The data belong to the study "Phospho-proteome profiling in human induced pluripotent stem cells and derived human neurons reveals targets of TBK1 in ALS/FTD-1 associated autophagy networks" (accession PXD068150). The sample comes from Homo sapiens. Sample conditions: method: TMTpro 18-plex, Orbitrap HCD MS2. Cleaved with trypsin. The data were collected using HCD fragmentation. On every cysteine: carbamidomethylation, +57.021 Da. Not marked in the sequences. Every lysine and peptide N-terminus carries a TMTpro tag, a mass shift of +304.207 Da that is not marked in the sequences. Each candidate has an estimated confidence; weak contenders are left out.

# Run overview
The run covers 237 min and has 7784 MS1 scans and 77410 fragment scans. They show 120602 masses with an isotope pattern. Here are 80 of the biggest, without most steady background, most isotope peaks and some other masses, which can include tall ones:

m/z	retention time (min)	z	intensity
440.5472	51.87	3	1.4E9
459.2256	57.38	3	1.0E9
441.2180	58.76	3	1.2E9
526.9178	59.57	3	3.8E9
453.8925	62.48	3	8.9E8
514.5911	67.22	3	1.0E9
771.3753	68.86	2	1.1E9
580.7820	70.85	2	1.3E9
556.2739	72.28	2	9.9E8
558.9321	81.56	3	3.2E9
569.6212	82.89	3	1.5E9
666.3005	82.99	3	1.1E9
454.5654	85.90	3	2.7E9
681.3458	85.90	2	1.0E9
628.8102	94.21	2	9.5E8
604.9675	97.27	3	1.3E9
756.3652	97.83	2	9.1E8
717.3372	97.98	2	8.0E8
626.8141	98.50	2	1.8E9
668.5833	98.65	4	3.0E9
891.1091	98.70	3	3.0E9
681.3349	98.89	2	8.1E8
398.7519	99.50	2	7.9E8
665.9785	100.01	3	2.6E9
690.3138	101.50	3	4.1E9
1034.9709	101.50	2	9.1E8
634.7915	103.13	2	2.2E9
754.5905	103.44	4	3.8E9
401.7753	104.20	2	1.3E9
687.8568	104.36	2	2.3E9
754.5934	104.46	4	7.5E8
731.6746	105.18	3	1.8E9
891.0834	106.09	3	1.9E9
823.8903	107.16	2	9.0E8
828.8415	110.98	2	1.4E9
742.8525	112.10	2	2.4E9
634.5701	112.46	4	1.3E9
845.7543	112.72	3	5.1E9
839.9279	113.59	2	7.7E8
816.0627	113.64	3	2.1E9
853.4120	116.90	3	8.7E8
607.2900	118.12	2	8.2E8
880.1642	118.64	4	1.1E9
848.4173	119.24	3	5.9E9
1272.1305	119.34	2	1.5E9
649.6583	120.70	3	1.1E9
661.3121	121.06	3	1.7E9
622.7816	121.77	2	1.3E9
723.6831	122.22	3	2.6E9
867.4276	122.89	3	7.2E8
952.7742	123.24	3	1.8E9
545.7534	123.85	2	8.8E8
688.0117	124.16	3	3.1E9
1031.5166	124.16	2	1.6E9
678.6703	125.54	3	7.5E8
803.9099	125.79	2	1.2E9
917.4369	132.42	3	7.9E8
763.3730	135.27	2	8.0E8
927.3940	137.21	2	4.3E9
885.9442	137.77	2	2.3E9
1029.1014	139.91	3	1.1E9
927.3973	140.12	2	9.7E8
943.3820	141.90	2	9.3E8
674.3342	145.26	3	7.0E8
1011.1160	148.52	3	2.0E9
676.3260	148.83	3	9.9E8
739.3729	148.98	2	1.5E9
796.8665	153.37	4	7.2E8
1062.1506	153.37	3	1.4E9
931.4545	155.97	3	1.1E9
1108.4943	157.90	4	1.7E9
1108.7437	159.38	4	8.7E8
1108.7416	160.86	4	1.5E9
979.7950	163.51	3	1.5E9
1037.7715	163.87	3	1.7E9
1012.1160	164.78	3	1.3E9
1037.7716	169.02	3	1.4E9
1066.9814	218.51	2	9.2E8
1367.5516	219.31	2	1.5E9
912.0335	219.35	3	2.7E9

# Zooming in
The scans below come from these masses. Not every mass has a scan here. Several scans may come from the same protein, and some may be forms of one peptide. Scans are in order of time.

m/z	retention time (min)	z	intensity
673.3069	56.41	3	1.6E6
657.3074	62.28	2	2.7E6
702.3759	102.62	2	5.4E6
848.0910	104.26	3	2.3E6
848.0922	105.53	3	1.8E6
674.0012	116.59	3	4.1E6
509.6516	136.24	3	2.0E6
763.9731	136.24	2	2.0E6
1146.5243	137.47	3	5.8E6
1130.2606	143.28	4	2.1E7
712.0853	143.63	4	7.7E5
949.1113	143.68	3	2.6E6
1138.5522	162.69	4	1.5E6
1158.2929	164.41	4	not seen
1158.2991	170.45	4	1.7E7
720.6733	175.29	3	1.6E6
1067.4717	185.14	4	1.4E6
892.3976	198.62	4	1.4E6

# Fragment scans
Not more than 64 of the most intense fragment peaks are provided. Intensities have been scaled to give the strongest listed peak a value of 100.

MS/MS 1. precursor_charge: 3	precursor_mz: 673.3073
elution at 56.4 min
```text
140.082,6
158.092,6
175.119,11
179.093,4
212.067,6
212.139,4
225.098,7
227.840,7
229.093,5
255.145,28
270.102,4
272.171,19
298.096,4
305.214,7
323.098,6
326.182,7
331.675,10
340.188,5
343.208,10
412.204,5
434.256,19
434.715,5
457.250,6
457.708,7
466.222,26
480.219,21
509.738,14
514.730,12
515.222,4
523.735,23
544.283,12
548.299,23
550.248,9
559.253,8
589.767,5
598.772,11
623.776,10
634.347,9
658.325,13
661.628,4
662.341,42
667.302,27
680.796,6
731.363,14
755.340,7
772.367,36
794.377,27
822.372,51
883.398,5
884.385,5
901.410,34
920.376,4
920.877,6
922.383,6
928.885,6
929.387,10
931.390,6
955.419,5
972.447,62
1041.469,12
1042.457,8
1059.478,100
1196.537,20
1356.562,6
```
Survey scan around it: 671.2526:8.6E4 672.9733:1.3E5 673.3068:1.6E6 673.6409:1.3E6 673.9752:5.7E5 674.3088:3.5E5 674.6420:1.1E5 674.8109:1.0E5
Annotation: 175.119 (y_1 +R), 272.171 (y_2 +P), 343.208 (y_3 +A), 457.250 (y_4 +N), 544.283 (y_5 +S), 658.325 (y_6 +N), 772.367 (y_7 +N), 901.410 (y_8 +E), 972.447 (y_9 +A), 1059.478 (y_10 +S), 1196.537 (y_11 +H), 598.772 (y_11++), 1356.562 (y_12 +C), 434.256 (b_1 +E), 548.299 (b_2 +N), 662.341 (b_3 +N), 822.372 (b_4 +C), 480.219 (b_5++ +H), 523.735 (b_6++ +S), 559.253 (b_7++ +A), 623.776 (b_8++ +E), 680.796 (b_9++ +N), 158.092 (y_1-NH3), 255.145 (y_2-NH3), 326.182 (y_3-NH3), 755.340 (y_7-NH3), 883.398 (y_8-H2O), 884.385 (y_8-NH3), 955.419 (y_9-NH3), 1041.469 (y_10-H2O), 1042.457 (y_10-NH3), 589.767 (y_11-H2O++), 514.730 (b_6-H2O++), 515.222 (b_6-NH3++), 550.248 (b_7-H2O++), 634.347 (a_3), 794.377 (a_4), 667.302 (precursor-H2O+++), 225.098 (internal-HS), 229.093 (internal-NN), 270.102 (internal-CH-CO), 298.096 (internal-CH), 305.214 (tag ion)
Matches:
1) ENNCHSAENNSNAPR, probability 0.99
Protein: N-acetyltransferase ESCO2 (ESCO2, Q56NI9)

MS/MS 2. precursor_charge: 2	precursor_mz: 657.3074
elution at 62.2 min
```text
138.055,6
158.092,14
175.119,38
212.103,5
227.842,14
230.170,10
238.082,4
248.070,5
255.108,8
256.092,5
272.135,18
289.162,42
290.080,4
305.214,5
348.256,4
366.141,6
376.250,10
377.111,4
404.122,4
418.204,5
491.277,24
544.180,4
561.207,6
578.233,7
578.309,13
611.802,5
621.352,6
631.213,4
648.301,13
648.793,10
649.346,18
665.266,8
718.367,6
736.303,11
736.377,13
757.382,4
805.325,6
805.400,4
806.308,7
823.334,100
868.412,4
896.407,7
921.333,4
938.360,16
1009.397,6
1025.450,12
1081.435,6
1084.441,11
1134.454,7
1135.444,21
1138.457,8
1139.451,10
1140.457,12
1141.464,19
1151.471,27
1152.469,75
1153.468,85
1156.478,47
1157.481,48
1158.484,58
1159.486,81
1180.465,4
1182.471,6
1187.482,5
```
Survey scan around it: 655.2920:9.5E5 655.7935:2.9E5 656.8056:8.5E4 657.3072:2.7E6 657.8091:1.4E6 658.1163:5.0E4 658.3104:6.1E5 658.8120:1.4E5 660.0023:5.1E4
Annotation: 175.119 (y_1 +R), 289.162 (y_2 +N), 418.204 (y_3 +E), 578.233 (y_4 +C), 665.266 (y_5 +S), 736.303 (y_6 +A), 823.334 (y_7 +S), 938.360 (y_8 +D), 376.250 (b_1 +A), 491.277 (b_2 +D), 578.309 (b_3 +S), 649.346 (b_4 +A), 736.377 (b_5 +S), 896.407 (b_6 +C), 1025.450 (b_7 +E), 158.092 (y_1-NH3), 272.135 (y_2-NH3), 561.207 (y_4-NH3), 805.325 (y_7-H2O), 806.308 (y_7-NH3), 921.333 (y_8-NH3), 718.367 (b_5-H2O), 348.256 (a_1), 621.352 (a_4), 868.412 (a_6), 648.301 (precursor-H2O++), 648.793 (precursor-NH3++), 377.111 (internal-SCE), 404.122 (internal-CEN), 305.214 (tag ion)
Matches:
1) ADSASCENR, probability 0.99
Protein: Protein Jumonji (JARID2, Q92833)

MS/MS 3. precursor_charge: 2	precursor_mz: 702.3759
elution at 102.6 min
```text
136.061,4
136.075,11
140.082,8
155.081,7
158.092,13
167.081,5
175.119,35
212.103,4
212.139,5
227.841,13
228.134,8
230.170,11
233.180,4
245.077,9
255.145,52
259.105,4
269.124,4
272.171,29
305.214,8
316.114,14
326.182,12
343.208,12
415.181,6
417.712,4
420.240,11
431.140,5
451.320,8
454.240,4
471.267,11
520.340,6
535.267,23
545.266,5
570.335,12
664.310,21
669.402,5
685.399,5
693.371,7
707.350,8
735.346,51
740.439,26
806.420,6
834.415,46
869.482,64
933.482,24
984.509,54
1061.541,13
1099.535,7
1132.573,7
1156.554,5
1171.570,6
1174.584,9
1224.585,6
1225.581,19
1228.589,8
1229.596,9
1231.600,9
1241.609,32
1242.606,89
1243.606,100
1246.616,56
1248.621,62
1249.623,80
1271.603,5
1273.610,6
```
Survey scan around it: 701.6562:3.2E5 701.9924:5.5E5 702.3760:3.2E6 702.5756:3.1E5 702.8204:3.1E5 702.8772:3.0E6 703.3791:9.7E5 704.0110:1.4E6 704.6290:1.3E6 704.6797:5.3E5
Annotation: 175.119 (y_1 +R), 272.171 (y_2 +P), 343.208 (y_3 +A), 471.267 (y_4 +Q), 570.335 (y_5 +V), 669.402 (y_6 +V), 740.439 (y_7 +A), 869.482 (y_8 +E), 984.509 (y_9 +D), 420.240 (b_1 +D), 535.267 (b_2 +D), 664.310 (b_3 +E), 735.346 (b_4 +A), 834.415 (b_5 +V), 933.482 (b_6 +V), 1061.541 (b_7 +Q), 1132.573 (b_8 +A), 158.092 (y_1-NH3), 255.145 (y_2-NH3), 326.182 (y_3-NH3), 454.240 (y_4-NH3), 707.350 (a_4), 806.420 (a_5), 693.371 (precursor-H2O++), 228.134 (internal-VQ), 245.077 (internal-DE), 316.114 (internal-DEA), 415.181 (internal-DEAV), 305.214 (tag ion)
Matches:
1) DDEAVVQAPR, probability 0.99
Protein: Nuclear pore complex protein Nup214 (NUP214, P35658)

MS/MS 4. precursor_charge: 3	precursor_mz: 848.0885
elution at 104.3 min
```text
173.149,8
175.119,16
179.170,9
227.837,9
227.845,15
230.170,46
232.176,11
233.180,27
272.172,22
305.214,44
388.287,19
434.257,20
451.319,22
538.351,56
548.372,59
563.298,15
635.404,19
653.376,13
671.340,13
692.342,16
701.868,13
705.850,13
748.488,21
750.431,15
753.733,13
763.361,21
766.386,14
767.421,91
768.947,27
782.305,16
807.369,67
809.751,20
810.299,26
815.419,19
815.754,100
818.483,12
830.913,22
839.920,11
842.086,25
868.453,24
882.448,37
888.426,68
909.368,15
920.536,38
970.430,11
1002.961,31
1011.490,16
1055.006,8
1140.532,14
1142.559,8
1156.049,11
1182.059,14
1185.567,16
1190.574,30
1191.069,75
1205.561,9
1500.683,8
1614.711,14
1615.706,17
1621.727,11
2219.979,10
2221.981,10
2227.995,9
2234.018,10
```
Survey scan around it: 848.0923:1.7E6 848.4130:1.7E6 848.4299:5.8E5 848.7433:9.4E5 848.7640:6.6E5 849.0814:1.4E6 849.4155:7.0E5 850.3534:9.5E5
Annotation: 451.319 (y_1 +K), 538.351 (y_2 +S), 653.376 (y_3 +D), 767.421 (y_4 +N), 882.448 (y_5 +N[+0.9840]), 1011.490 (y_6 +E), 1140.532 (y_7 +E), 868.453 (y_9++ +YK), 1055.006 (y_12++ +EED), 434.257 (b_1 +E), 563.298 (b_2 +E), 692.342 (b_3 +E), 807.369 (b_4 +D), 970.430 (b_5 +Y), 701.868 (b_6++ +K), 766.386 (b_7++ +E), 830.913 (b_8++ +E), 888.426 (b_9++ +N[+0.9840]), 1002.961 (b_11++ +ND), 842.086 (precursor-H2O+++), 305.214 (tag ion)
Matches:
1) EEEDYKEEN[+0.9840]NDSK, probability 0.99
Protein: Ribosome biogenesis protein BMS1 homolog (BMS1, Q14692)

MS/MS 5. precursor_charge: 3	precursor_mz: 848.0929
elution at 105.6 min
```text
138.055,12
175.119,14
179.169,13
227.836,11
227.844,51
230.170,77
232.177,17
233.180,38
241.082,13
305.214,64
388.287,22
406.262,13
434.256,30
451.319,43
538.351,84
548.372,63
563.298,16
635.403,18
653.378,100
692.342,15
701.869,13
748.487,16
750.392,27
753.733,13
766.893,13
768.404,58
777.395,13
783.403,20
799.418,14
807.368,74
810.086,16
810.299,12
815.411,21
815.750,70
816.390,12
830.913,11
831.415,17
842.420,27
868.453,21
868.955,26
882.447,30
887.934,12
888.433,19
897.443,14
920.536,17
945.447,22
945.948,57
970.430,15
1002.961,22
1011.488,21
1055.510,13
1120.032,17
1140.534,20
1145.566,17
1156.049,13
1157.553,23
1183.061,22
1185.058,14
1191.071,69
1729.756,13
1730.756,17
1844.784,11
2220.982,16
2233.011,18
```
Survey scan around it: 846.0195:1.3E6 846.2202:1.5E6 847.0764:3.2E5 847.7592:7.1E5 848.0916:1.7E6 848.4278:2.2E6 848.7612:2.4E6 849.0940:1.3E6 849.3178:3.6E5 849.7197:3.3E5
The same precursor as scan 4. A modification may sit on another residue here, which would move the fragments between the two sites. Recurring here: scan 4's b_11++, y_1, y_2, y_3, y_5, y_6, y_7 and y_9++.
Annotation: 451.319 (y_1 +K), 538.351 (y_2 +S), 653.378 (y_3 +D), 768.404 (y_4 +N[+0.9840]), 882.447 (y_5 +N), 1011.488 (y_6 +E), 1140.534 (y_7 +E), 868.453 (y_9++ +YK), 434.256 (b_1 +E), 563.298 (b_2 +E), 692.342 (b_3 +E), 807.368 (b_4 +D), 970.430 (b_5 +Y), 701.869 (b_6++ +K), 830.913 (b_8++ +EE), 887.934 (b_9++ +N), 945.447 (b_10++ +N[+0.9840]), 1002.961 (b_11++ +D), 750.392 (y_4-H2O), 406.262 (a_1), 842.420 (precursor-NH3+++), 305.214 (tag ion), 831.415 (b_8++ iso1), 868.955 (y_9++ iso1), 888.433 (b_9++ iso1)
Matches:
1) EEEDYKEENN[+0.9840]DSK, probability 0.98
Protein: Ribosome biogenesis protein BMS1 homolog (BMS1, Q14692)

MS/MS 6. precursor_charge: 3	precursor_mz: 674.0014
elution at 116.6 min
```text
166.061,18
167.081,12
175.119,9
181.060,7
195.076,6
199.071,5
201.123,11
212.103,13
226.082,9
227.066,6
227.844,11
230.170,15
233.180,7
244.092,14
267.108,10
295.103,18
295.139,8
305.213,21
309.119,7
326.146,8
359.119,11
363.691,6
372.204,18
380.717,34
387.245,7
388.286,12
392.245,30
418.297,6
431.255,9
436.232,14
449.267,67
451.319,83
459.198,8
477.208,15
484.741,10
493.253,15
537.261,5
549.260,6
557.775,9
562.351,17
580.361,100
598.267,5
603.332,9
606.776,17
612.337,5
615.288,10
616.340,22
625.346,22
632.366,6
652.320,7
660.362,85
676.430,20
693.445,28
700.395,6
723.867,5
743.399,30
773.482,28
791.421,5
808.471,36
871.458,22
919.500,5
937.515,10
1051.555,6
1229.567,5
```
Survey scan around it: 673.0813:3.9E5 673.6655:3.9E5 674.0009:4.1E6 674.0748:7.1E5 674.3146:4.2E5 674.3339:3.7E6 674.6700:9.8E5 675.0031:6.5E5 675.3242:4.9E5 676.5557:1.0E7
Annotation: 451.319 (y_1 +K), 580.361 (y_2 +E), 693.445 (y_3 +I), 808.471 (y_4 +D), 937.515 (y_5 +E), 1051.555 (y_6 +N), 392.245 (b_1 +S), 449.267 (b_2 +G), 660.362 (b_4 +PN), 562.351 (y_2-H2O), 919.500 (y_5-H2O), 431.255 (b_2-H2O), 743.399 (b_5-H3PO4), 871.458 (b_6-H3PO4), 1229.567 (b_9-H3PO4), 632.366 (a_4), 212.103 (internal-PN), 226.082 (internal-NE-H2O), 244.092 (internal-NE), 359.119 (internal-NED), 305.213 (tag ion)
Matches:
1) SGPNT[+79.9663]QNEDIEK, probability 0.99
Protein: Ribosome biogenesis protein BMS1 homolog (BMS1, Q14692)

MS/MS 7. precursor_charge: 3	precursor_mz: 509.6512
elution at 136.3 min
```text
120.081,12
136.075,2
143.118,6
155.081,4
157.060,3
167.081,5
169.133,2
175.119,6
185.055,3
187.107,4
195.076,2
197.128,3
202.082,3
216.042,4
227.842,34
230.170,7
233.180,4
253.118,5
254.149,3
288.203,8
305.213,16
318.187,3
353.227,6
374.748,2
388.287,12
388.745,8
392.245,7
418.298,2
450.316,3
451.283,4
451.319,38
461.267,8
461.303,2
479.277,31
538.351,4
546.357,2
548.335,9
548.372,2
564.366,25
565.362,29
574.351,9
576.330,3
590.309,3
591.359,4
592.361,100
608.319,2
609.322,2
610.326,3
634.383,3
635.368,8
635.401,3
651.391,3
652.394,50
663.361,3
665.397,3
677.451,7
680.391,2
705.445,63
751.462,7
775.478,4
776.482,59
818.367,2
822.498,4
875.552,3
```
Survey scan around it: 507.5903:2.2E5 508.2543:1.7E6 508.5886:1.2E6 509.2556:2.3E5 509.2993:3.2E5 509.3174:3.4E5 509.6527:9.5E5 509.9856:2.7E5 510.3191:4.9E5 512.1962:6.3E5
Annotation: 451.319 (y_1 +K), 565.362 (y_2 +N), 652.394 (y_3 +S), 751.462 (y_4 +V), 822.498 (y_5 +A), 392.245 (b_1 +S), 479.277 (b_2 +S), 592.361 (b_3 +L), 705.445 (b_4 +L), 776.482 (b_5 +A), 875.552 (b_6 +V), 548.335 (y_2-NH3), 634.383 (y_3-H2O), 635.368 (y_3-NH3), 318.187 (y_3-NH3++), 461.267 (b_2-H2O), 574.351 (b_3-H2O), 451.283 (a_2), 564.366 (a_3), 677.451 (a_4), 187.107 (internal-VS), 202.082 (internal-SN), 305.213 (tag ion)
Matches:
1) SSLLAVSNK, probability 0.99
Protein: Nuclear pore complex protein Nup214 (NUP214, P35658)

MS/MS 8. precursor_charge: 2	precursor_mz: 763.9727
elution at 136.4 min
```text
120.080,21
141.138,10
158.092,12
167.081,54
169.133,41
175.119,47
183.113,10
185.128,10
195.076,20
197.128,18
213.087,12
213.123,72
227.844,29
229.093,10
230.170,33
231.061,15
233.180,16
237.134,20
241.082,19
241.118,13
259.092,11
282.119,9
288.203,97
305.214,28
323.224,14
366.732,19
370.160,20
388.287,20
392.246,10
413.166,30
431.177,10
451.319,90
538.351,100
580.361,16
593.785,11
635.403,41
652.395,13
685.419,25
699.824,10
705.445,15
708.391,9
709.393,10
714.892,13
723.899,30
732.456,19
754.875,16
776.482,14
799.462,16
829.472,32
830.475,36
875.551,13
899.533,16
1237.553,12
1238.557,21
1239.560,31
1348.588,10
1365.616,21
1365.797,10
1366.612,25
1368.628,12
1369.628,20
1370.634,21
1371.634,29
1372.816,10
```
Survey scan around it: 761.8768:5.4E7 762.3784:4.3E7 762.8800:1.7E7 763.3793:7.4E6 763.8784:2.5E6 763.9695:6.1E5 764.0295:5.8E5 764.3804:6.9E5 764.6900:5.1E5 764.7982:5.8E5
Same neutral mass as scan 7, at another charge and at about the same time. Shared peaks include that scan's b_1, b_4, b_5, b_6, y_1 and y_3.
Annotation: 451.319 (y_1 +K), 652.395 (y_3 +SN), 392.246 (b_1 +S), 705.445 (b_4 +SLL), 776.482 (b_5 +A), 875.551 (b_6 +V), 305.214 (tag ion)
Matches:
1) SSLLAVSNK, probability 0.90
Protein: Nuclear pore complex protein Nup214 (NUP214, P35658)

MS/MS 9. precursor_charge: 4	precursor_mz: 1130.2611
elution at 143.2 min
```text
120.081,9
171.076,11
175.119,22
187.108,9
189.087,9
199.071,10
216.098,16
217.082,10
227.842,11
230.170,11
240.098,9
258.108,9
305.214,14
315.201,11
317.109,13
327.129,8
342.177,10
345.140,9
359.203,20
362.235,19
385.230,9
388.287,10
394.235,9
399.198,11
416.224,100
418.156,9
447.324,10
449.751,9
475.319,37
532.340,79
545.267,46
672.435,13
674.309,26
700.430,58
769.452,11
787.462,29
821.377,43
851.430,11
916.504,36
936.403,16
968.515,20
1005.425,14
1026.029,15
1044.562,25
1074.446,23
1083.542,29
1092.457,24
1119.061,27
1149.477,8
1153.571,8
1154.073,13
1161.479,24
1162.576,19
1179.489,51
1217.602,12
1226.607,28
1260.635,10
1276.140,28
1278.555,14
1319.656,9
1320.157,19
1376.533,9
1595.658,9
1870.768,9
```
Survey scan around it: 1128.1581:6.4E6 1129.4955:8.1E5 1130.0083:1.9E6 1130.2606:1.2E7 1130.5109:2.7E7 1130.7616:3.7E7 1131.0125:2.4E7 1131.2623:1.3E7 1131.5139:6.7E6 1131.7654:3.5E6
Annotation: 175.119 (y_1 +R), 359.203 (y_3 +PS), 416.224 (y_4 +G), 545.267 (y_5 +E), 674.309 (y_6 +E), 821.377 (y_7 +F), 936.403 (y_8 +D), 1376.533 (y_12), 362.235 (b_1 +G), 475.319 (b_2 +L), 532.340 (b_3 +G), 700.430 (b_5 +PA), 787.462 (b_6 +S), 916.504 (b_7 +E), 1044.562 (b_8 +Q), 1260.635 (b_10 +SE), 968.515 (b_13++ +NEK), 1026.029 (b_14++ +D), 1083.542 (b_15++ +D), 1119.061 (b_16++ +A), 1162.576 (b_17++ +S), 1226.607 (b_18++ +Q), 1276.140 (b_19++ +V), 1319.656 (b_20++ +S), 342.177 (y_3-NH3), 399.198 (y_4-NH3), 1005.425 (y_9-H3PO4), 1092.457 (y_10-H3PO4), 1179.489 (y_11-H3PO4), 1278.555 (y_12-H3PO4), 769.452 (b_6-H2O), 1153.571 (b_17-H2O++), 1154.073 (b_17-NH3++), 1217.602 (b_18-H2O++), 447.324 (a_2), 672.435 (a_5), 171.076 (internal-ST-H2O), 187.108 (internal-VS), 189.087 (internal-ST), 199.071 (internal-SE-H2O), 216.098 (internal-QS), 217.082 (internal-SE), 240.098 (internal-EQ-H2O), 258.108 (internal-EQ), 317.109 (internal-SND), 327.129 (internal-SEQ-H2O), 345.140 (internal-SEQ), 418.156 (internal-TSND), 120.081 (imm. F), 305.214 (tag ion), 1320.157 (b_20++ iso1)
Matches:
1) GLGPASEQSENEKDDASQVSSTSNDVSSS[+79.9663]DFEEGPSR, probability 0.90
2) GLGPASEQSENEKDDASQVSSTSNDVSS[+79.9663]SDFEEGPSR, probability 0.10
Same sequence; the site is what is uncertain.
Protein: Protein Jumonji (JARID2, Q92833)

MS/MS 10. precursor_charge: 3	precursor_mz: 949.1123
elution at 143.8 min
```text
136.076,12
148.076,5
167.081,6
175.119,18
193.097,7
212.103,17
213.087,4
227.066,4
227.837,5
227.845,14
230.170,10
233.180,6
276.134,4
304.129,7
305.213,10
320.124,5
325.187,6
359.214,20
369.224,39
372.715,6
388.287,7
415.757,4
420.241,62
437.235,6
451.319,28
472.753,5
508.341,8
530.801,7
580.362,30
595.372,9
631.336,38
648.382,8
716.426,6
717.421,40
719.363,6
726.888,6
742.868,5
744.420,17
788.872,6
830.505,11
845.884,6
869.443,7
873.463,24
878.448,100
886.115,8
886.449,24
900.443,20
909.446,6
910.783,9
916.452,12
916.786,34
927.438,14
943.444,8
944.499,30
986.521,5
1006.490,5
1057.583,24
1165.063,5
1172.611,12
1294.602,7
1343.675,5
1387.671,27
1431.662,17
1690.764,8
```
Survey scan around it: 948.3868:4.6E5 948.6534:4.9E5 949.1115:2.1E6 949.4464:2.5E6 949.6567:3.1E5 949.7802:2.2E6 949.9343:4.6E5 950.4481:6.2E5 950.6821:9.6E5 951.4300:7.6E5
Annotation: 451.319 (y_1 +K), 580.362 (y_2 +E), 717.421 (y_3 +H), 359.214 (y_3++), 830.505 (y_4 +I), 415.757 (y_4++), 530.801 (y_6++ +TE), 420.241 (b_1 +D), 631.336 (b_3 +PN), 744.420 (b_4 +I), 873.463 (b_5 +E), 944.499 (b_6 +A), 1057.583 (b_7 +L), 1172.611 (b_8 +N[+0.9840]), 1343.675 (b_10 +GN), 1690.764 (y_12-H3PO4), 845.884 (y_12-H3PO4++), 716.426 (a_4), 916.452 (precursor-H3PO4+++), 943.444 (precursor-NH3+++), 212.103 (internal-PN), 325.187 (internal-PNI), 305.213 (tag ion), 916.786 (precursor-H3PO4+++ iso1)
Matches:
1) DPNIEALN[+0.9840]GNCS[+79.9663]DTEIHEK, probability 0.85
Protein: Fasciculation and elongation protein zeta-1 (FEZ1, Q99689)

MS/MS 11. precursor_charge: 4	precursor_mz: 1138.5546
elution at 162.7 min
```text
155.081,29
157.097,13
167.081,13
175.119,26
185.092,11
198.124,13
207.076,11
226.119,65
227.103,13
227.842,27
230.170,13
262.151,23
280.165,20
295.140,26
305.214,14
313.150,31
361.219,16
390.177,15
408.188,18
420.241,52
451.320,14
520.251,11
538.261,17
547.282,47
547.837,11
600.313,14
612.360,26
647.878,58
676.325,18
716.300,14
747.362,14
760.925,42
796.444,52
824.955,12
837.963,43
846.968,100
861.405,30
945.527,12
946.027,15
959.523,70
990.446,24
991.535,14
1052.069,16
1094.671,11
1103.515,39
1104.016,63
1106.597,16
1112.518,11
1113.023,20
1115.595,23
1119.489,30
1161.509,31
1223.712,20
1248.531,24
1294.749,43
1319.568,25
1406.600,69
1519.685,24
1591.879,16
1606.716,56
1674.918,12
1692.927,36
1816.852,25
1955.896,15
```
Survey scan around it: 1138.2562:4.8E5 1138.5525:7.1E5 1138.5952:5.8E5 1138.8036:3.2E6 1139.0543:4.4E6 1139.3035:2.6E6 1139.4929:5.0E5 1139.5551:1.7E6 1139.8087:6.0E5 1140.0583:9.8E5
Annotation: 175.119 (y_1 +R), 262.151 (y_2 +S), 361.219 (y_3 +V), 547.282 (y_5 +GE), 676.325 (y_6 +E), 747.362 (y_7 +A), 861.405 (y_8 +N), 990.446 (y_9 +E), 1119.489 (y_10 +E), 1248.531 (y_11 +E), 1319.568 (y_12 +A), 1406.600 (y_13 +S), 1519.685 (y_14 +L), 1606.716 (y_15 +S), 1816.852 (y_17 +PI), 1161.509 (y_22++), 420.241 (b_1 +N[+0.9840]), 1094.671 (b_4 +KIE), 547.837 (b_4++), 1223.712 (b_5 +E), 612.360 (b_5++), 1294.749 (b_6 +A), 647.878 (b_6++), 760.925 (b_8++ +PE), 1591.879 (b_9 +A), 796.444 (b_9++), 1692.927 (b_10 +T), 846.968 (b_10++), 959.523 (b_12++ +PQ), 1115.595 (b_15++ +PSQ), 1112.518 (y_22-H3PO4++), 1674.918 (b_10-H2O), 837.963 (b_10-H2O++), 1106.597 (b_15-H2O++), 155.081 (internal-PG), 157.097 (internal-PS-CO), 167.081 (internal-PS-H2O), 185.092 (internal-PS), 198.124 (internal-PQ-CO), 226.119 (internal-PQ), 227.103 (internal-PE), 295.140 (internal-QPS-H2O), 313.150 (internal-QPS), 538.261 (internal-PQPSQ), 305.214 (tag ion), 1113.023 (y_22-H3PO4++ iso1)
Matches:
1) N[+0.9840]KIEEAPEATPQPSQPGPS[+79.9663]SPISLSAEEENAEGEVSR, probability 0.90
Protein: SWI/SNF-related matrix-associated actin-dependent regulator of chromatin subfamily A containing DEAD/H box 1 (SMARCAD1, Q9H4L7)

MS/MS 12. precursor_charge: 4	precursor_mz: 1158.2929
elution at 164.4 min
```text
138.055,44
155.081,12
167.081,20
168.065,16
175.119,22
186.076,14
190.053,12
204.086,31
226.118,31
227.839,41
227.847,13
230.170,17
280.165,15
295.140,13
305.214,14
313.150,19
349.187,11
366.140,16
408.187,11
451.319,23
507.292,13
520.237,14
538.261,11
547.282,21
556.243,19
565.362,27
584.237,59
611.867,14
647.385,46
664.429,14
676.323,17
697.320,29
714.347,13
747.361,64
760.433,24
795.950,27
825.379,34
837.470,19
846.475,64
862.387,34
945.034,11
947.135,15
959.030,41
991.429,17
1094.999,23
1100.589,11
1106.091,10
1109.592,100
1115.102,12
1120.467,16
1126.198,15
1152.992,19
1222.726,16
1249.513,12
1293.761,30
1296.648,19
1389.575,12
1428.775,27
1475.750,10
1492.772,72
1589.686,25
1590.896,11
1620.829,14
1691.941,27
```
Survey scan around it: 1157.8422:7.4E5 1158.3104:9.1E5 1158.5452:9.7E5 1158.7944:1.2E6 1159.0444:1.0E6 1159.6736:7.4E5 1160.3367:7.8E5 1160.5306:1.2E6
Annotation: 175.119 (y_1 +R), 547.282 (y_5), 676.323 (y_6 +E), 747.361 (y_7 +A), 1222.726 (b_5), 611.867 (b_5++), 1293.761 (b_6 +A), 647.385 (b_6++), 760.433 (b_8++ +PE), 1590.896 (b_9 +A), 795.950 (b_9++), 1691.941 (b_10 +T), 846.475 (b_10++), 959.030 (b_12++ +PQ), 1115.102 (b_15++ +PSQ), 1389.575 (y_13-NH3), 1589.686 (y_15-NH3), 837.470 (b_10-H2O++), 1106.091 (b_15-H2O++), 295.140 (internal-QPS-H2O), 313.150 (internal-QPS), 538.261 (internal-PQPSQ), 305.214 (tag ion)
Matches:
1) NKIEEAPEATPQPSQPGPS[+79.9663]S[+79.9663]PISLSAEEENAEGEVSR, probability 0.40
2) NKIEEAPEATPQPSQPGPSS[+79.9663]PIS[+79.9663]LSAEEENAEGEVSR, probability 0.15
3) NKIEEAPEATPQPSQPGPSS[+79.9663]PISLS[+79.9663]AEEENAEGEVSR, probability 0.10
4) NKIEEAPEATPQPS[+79.9663]QPGPSS[+79.9663]PISLSAEEENAEGEVSR, probability 0.10
Same sequence; the site is what is uncertain.
Protein: SWI/SNF-related matrix-associated actin-dependent regulator of chromatin subfamily A containing DEAD/H box 1 (SMARCAD1, Q9H4L7), if the peptide is right

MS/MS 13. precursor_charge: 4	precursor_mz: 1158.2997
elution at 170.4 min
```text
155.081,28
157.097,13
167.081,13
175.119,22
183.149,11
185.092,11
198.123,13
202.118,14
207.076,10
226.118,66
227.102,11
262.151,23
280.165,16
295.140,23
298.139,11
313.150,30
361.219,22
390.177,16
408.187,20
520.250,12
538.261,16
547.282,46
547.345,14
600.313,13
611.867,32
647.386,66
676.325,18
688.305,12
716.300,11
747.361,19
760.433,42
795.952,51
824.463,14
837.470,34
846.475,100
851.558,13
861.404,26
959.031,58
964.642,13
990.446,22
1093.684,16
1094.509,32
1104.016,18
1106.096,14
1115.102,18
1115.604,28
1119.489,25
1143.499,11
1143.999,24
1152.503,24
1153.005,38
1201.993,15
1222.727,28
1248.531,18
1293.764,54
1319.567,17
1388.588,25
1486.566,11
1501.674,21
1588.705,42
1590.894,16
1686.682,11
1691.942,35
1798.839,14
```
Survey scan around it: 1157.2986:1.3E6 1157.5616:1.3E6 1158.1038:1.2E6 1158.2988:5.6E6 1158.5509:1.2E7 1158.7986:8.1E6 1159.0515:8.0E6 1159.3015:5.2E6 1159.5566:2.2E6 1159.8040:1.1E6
Against scan 11, the neutral mass is about 78.98 Da heavier. Shared peaks include that scan's y_5, y_6, y_7, y_8, y_9, y_10, y_11 and y_12.
Annotation: 175.119 (y_1 +R), 262.151 (y_2 +S), 361.219 (y_3 +V), 547.282 (y_5 +GE), 676.325 (y_6 +E), 747.361 (y_7 +A), 861.404 (y_8 +N), 990.446 (y_9 +E), 1119.489 (y_10 +E), 1248.531 (y_11 +E), 1319.567 (y_12 +A), 1486.566 (y_13 +S[+79.9663]), 1686.682 (y_15 +SL), 851.558 (b_2 +NK), 964.642 (b_3 +I), 1093.684 (b_4 +E), 547.345 (b_4++), 1222.727 (b_5 +E), 611.867 (b_5++), 1293.764 (b_6 +A), 647.386 (b_6++), 760.433 (b_8++ +PE), 1590.894 (b_9 +A), 795.952 (b_9++), 1691.942 (b_10 +T), 846.475 (b_10++), 959.031 (b_12++ +PQ), 1115.102 (b_15++ +PSQ), 1388.588 (y_13-H3PO4), 1501.674 (y_14-H3PO4), 1588.705 (y_15-H3PO4), 1798.839 (y_17-H3PO4), 1152.503 (y_22-H3PO4++), 837.470 (b_10-H2O++), 1106.096 (b_15-H2O++), 155.081 (internal-PG), 157.097 (internal-PS-CO), 167.081 (internal-PS-H2O), 185.092 (internal-PS), 198.123 (internal-PQ-CO), 226.118 (internal-PQ), 227.102 (internal-PE), 295.140 (internal-QPS-H2O), 298.139 (internal-EAP), 313.150 (internal-QPS), 538.261 (internal-PQPSQ), 1115.604 (b_15++ iso1), 1153.005 (y_22-H3PO4++ iso1)
Matches:
1) NKIEEAPEATPQPSQPGPSS[+79.9663]PISLS[+79.9663]AEEENAEGEVSR, probability 0.80
2) NKIEEAPEATPQPSQPGPS[+79.9663]SPISLS[+79.9663]AEEENAEGEVSR, probability 0.15
Same sequence; the site is what is uncertain.
Protein: SWI/SNF-related matrix-associated actin-dependent regulator of chromatin subfamily A containing DEAD/H box 1 (SMARCAD1, Q9H4L7)

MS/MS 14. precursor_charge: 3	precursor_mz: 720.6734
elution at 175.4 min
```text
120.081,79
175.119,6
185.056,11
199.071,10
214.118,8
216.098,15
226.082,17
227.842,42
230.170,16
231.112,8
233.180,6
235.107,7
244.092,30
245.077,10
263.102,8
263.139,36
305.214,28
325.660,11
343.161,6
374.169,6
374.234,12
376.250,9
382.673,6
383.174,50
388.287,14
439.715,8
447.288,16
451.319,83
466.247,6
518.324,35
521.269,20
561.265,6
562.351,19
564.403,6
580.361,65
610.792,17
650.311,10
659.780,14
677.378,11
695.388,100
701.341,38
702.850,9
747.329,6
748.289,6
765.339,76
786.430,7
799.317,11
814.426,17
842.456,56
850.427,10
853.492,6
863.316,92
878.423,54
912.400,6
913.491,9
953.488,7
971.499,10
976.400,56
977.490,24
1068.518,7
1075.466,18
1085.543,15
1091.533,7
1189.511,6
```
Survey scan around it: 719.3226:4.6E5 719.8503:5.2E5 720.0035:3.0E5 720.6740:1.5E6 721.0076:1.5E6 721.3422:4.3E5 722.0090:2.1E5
Annotation: 451.319 (y_1 +K), 580.361 (y_2 +E), 695.388 (y_3 +D), 842.456 (y_4 +F), 971.499 (y_5 +E), 1085.543 (y_6 +N), 748.289 (b_3 +S[+79.9663]M[+15.9949]E), 863.316 (b_4 +D), 976.400 (b_5 +L), 1075.466 (b_6 +V), 1189.511 (b_7 +N), 562.351 (y_2-H2O), 677.378 (y_3-H2O), 953.488 (y_5-H2O), 1068.518 (y_6-NH3), 521.269 (b_2-H3PO4), 650.311 (b_3-H3PO4), 765.339 (b_4-H3PO4), 799.317 (b_4-CH4SO), 878.423 (b_5-H3PO4), 912.400 (b_5-CH4SO), 977.490 (b_6-H3PO4), 1091.533 (b_7-H3PO4), 214.118 (internal-VN), 216.098 (internal-NE-CO), 226.082 (internal-NE-H2O), 235.107 (internal-FD-CO), 244.092 (internal-NE), 245.077 (internal-ED), 263.102 (internal-FD), 343.161 (internal-VNE), 120.081 (imm. F), 305.214 (tag ion)
Matches:
1) S[+79.9663]M[+15.9949]EDLVNEFDEK, probability 0.99
Protein: Fasciculation and elongation protein zeta-1 (FEZ1, Q99689)

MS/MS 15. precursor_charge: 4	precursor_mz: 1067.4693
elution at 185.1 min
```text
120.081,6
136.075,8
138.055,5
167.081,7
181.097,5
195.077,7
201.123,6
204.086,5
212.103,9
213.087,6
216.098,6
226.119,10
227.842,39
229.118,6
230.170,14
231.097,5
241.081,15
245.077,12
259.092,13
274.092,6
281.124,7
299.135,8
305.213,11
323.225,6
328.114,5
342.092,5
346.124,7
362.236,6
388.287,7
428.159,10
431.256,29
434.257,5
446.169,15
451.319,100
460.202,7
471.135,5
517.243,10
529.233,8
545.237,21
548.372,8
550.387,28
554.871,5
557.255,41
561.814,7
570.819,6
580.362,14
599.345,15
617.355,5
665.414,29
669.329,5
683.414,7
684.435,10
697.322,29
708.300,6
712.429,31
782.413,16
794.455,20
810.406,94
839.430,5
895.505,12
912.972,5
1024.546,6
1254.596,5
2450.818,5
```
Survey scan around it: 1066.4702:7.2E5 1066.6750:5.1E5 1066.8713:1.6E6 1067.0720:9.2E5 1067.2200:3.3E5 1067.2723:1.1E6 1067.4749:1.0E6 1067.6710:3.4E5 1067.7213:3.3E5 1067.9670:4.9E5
Annotation: 451.319 (y_1 +K), 550.387 (y_2 +V), 665.414 (y_3 +D), 794.455 (y_4 +E), 895.505 (y_5 +T), 1024.546 (y_6 +E), 1254.596 (y_8 +DD), 362.236 (b_1 +G), 529.233 (b_2 +S[+79.9663]), 697.322 (b_4 +PA), 810.406 (b_5 +L), 431.256 (b_2-H3PO4), 599.345 (b_4-H3PO4), 712.429 (b_5-H3PO4), 669.329 (a_4), 782.413 (a_5), 201.123 (internal-EV-CO), 212.103 (internal-PN), 213.087 (internal-ET-H2O), 216.098 (internal-SQ), 229.118 (internal-EV), 231.097 (internal-ET), 241.081 (internal-EE-H2O), 245.077 (internal-DE), 259.092 (internal-EE), 281.124 (internal-PNS-H2O), 299.135 (internal-PNS), 328.114 (internal-DET-H2O), 346.124 (internal-DET), 446.169 (internal-PNSM[+15.9949]), 545.237 (internal-PNSM[+15.9949]V), 708.300 (internal-PNSM[+15.9949]VY), 120.081 (imm. F), 136.075 (imm. Y), 305.213 (tag ion)
Matches:
1) GS[+79.9663]PALPNSM[+15.9949]VYFGSSQDEEEVEEEDDETEDVK via the M+1 peak, probability 0.75
2) GS[+79.9663]PALPN[+0.9840]SM[+15.9949]VYFGSSQDEEEVEEEDDETEDVK, probability 0.15
The extra dalton could be deamidation or an isotope peak.
Protein: Protein Jumonji (JARID2, Q92833)

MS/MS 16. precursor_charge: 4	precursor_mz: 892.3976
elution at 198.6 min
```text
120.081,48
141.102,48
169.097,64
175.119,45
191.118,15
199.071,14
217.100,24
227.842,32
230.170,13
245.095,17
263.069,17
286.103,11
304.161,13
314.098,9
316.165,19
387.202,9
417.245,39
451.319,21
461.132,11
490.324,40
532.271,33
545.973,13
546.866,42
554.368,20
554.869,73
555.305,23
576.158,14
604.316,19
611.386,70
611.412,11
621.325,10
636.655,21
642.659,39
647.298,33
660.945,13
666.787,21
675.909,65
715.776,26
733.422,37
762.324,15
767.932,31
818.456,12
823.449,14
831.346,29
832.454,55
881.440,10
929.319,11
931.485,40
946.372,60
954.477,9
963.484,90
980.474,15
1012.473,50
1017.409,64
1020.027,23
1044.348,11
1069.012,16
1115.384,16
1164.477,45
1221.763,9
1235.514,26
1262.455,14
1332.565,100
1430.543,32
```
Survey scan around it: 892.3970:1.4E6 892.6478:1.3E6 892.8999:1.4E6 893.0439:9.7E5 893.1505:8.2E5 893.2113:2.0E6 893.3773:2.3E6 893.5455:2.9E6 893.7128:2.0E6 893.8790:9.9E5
Annotation: 175.119 (y_1 +R), 304.161 (y_2 +E), 417.245 (y_3 +L), 532.271 (y_4 +D), 647.298 (y_5 +D), 762.324 (y_6 +D), 929.319 (y_7 +S[+79.9663]), 1044.348 (y_8 +D), 1115.384 (y_9 +A), 1262.455 (y_10 +F), 1430.543 (y_12 +PA), 715.776 (y_12++), 490.324 (b_3++ +KLE), 546.866 (b_4++ +L), 1221.763 (b_5 +E), 611.386 (b_5++), 675.909 (b_6++ +E), 733.422 (b_7++ +D), 881.440 (b_9++ +S[+79.9663]E), 1012.473 (b_11++ +M[+15.9949]D), 1069.012 (b_12++ +L), 831.346 (y_7-H3PO4), 946.372 (y_8-H3PO4), 1017.409 (y_9-H3PO4), 1164.477 (y_10-H3PO4), 1235.514 (y_11-H3PO4), 1332.565 (y_12-H3PO4), 666.787 (y_12-H3PO4++), 767.932 (b_8-H3PO4++), 832.454 (b_9-H3PO4++), 963.484 (b_11-H3PO4++), 1020.027 (b_12-H3PO4++), 141.102 (internal-PA-CO), 169.097 (internal-PA), 263.069 (internal-M[+15.9949]D), 316.165 (internal-PAF), 387.202 (internal-PAFA), 120.081 (imm. F)
Matches:
1) KLELEEDS[+79.9663]EM[+15.9949]DLPAFADS[+79.9663]DDDLER, probability 0.99
Protein: Ribosome biogenesis protein BMS1 homolog (BMS1, Q14692)

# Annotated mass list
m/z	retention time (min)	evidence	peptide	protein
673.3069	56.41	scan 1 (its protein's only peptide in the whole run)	ENNCHSAENNSNAPR	ESCO2 (rests on one peptide)
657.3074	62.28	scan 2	ADSASCENR	JARID2
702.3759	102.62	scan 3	DDEAVVQAPR	NUP214
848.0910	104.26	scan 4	EEEDYKEEN[+0.9840]NDSK	BMS1
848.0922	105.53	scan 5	EEEDYKEENN[+0.9840]DSK	BMS1
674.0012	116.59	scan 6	SGPNT[+79.9663]QNEDIEK	BMS1
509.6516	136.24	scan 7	SSLLAVSNK	NUP214
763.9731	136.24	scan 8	SSLLAVSNK	NUP214
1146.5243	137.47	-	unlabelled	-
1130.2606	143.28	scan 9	GLGPASEQSENEKDDASQVSSTSNDVSSS[+79.9663]DFEEGPSR (site uncertain)	JARID2
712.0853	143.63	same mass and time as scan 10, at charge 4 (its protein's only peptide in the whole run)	DPNIEALN[+0.9840]GNCS[+79.9663]DTEIHEK	FEZ1 (rests on one peptide)
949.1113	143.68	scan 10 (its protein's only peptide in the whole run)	DPNIEALN[+0.9840]GNCS[+79.9663]DTEIHEK	FEZ1 (rests on one peptide)
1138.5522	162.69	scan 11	N[+0.9840]KIEEAPEATPQPSQPGPS[+79.9663]SPISLSAEEENAEGEVSR	SMARCAD1
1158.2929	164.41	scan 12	NKIEEAPEATPQPSQPGPS[+79.9663]S[+79.9663]PISLSAEEENAEGEVSR (only a guess)	SMARCAD1, if the peptide is right
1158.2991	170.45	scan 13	NKIEEAPEATPQPSQPGPSS[+79.9663]PISLS[+79.9663]AEEENAEGEVSR (site uncertain)	SMARCAD1
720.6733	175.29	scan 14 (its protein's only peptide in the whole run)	S[+79.9663]M[+15.9949]EDLVNEFDEK	FEZ1 (rests on one peptide)
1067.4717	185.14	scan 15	GS[+79.9663]PALPNSM[+15.9949]VYFGSSQDEEEVEEEDDETEDVK via the M+1 peak (uncertain)	JARID2
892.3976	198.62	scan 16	KLELEEDS[+79.9663]EM[+15.9949]DLPAFADS[+79.9663]DDDLER	BMS1

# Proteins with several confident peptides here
- Scans 2, 9 and 15: 3 peptides of Protein Jumonji (JARID2, Q92833). These scans cover residues 70-106, 165-196 and 517-525 of its 1246 residues.
- Scans 3, 7 and 8: 2 peptides of Nuclear pore complex protein Nup214 (NUP214, P35658). These scans cover residues 39-47 and 1005-1014 of its 2090 residues.
- Scans 4, 5, 6 and 16: 3 peptides of Ribosome biogenesis protein BMS1 homolog (BMS1, Q14692). These scans cover residues 487-510, 647-659 and 796-807 of its 1282 residues.
- Scans 10 and 14: 2 peptides of Fasciculation and elongation protein zeta-1 (FEZ1, Q99689). These scans cover residues 58-69 and 123-141 of its 392 residues.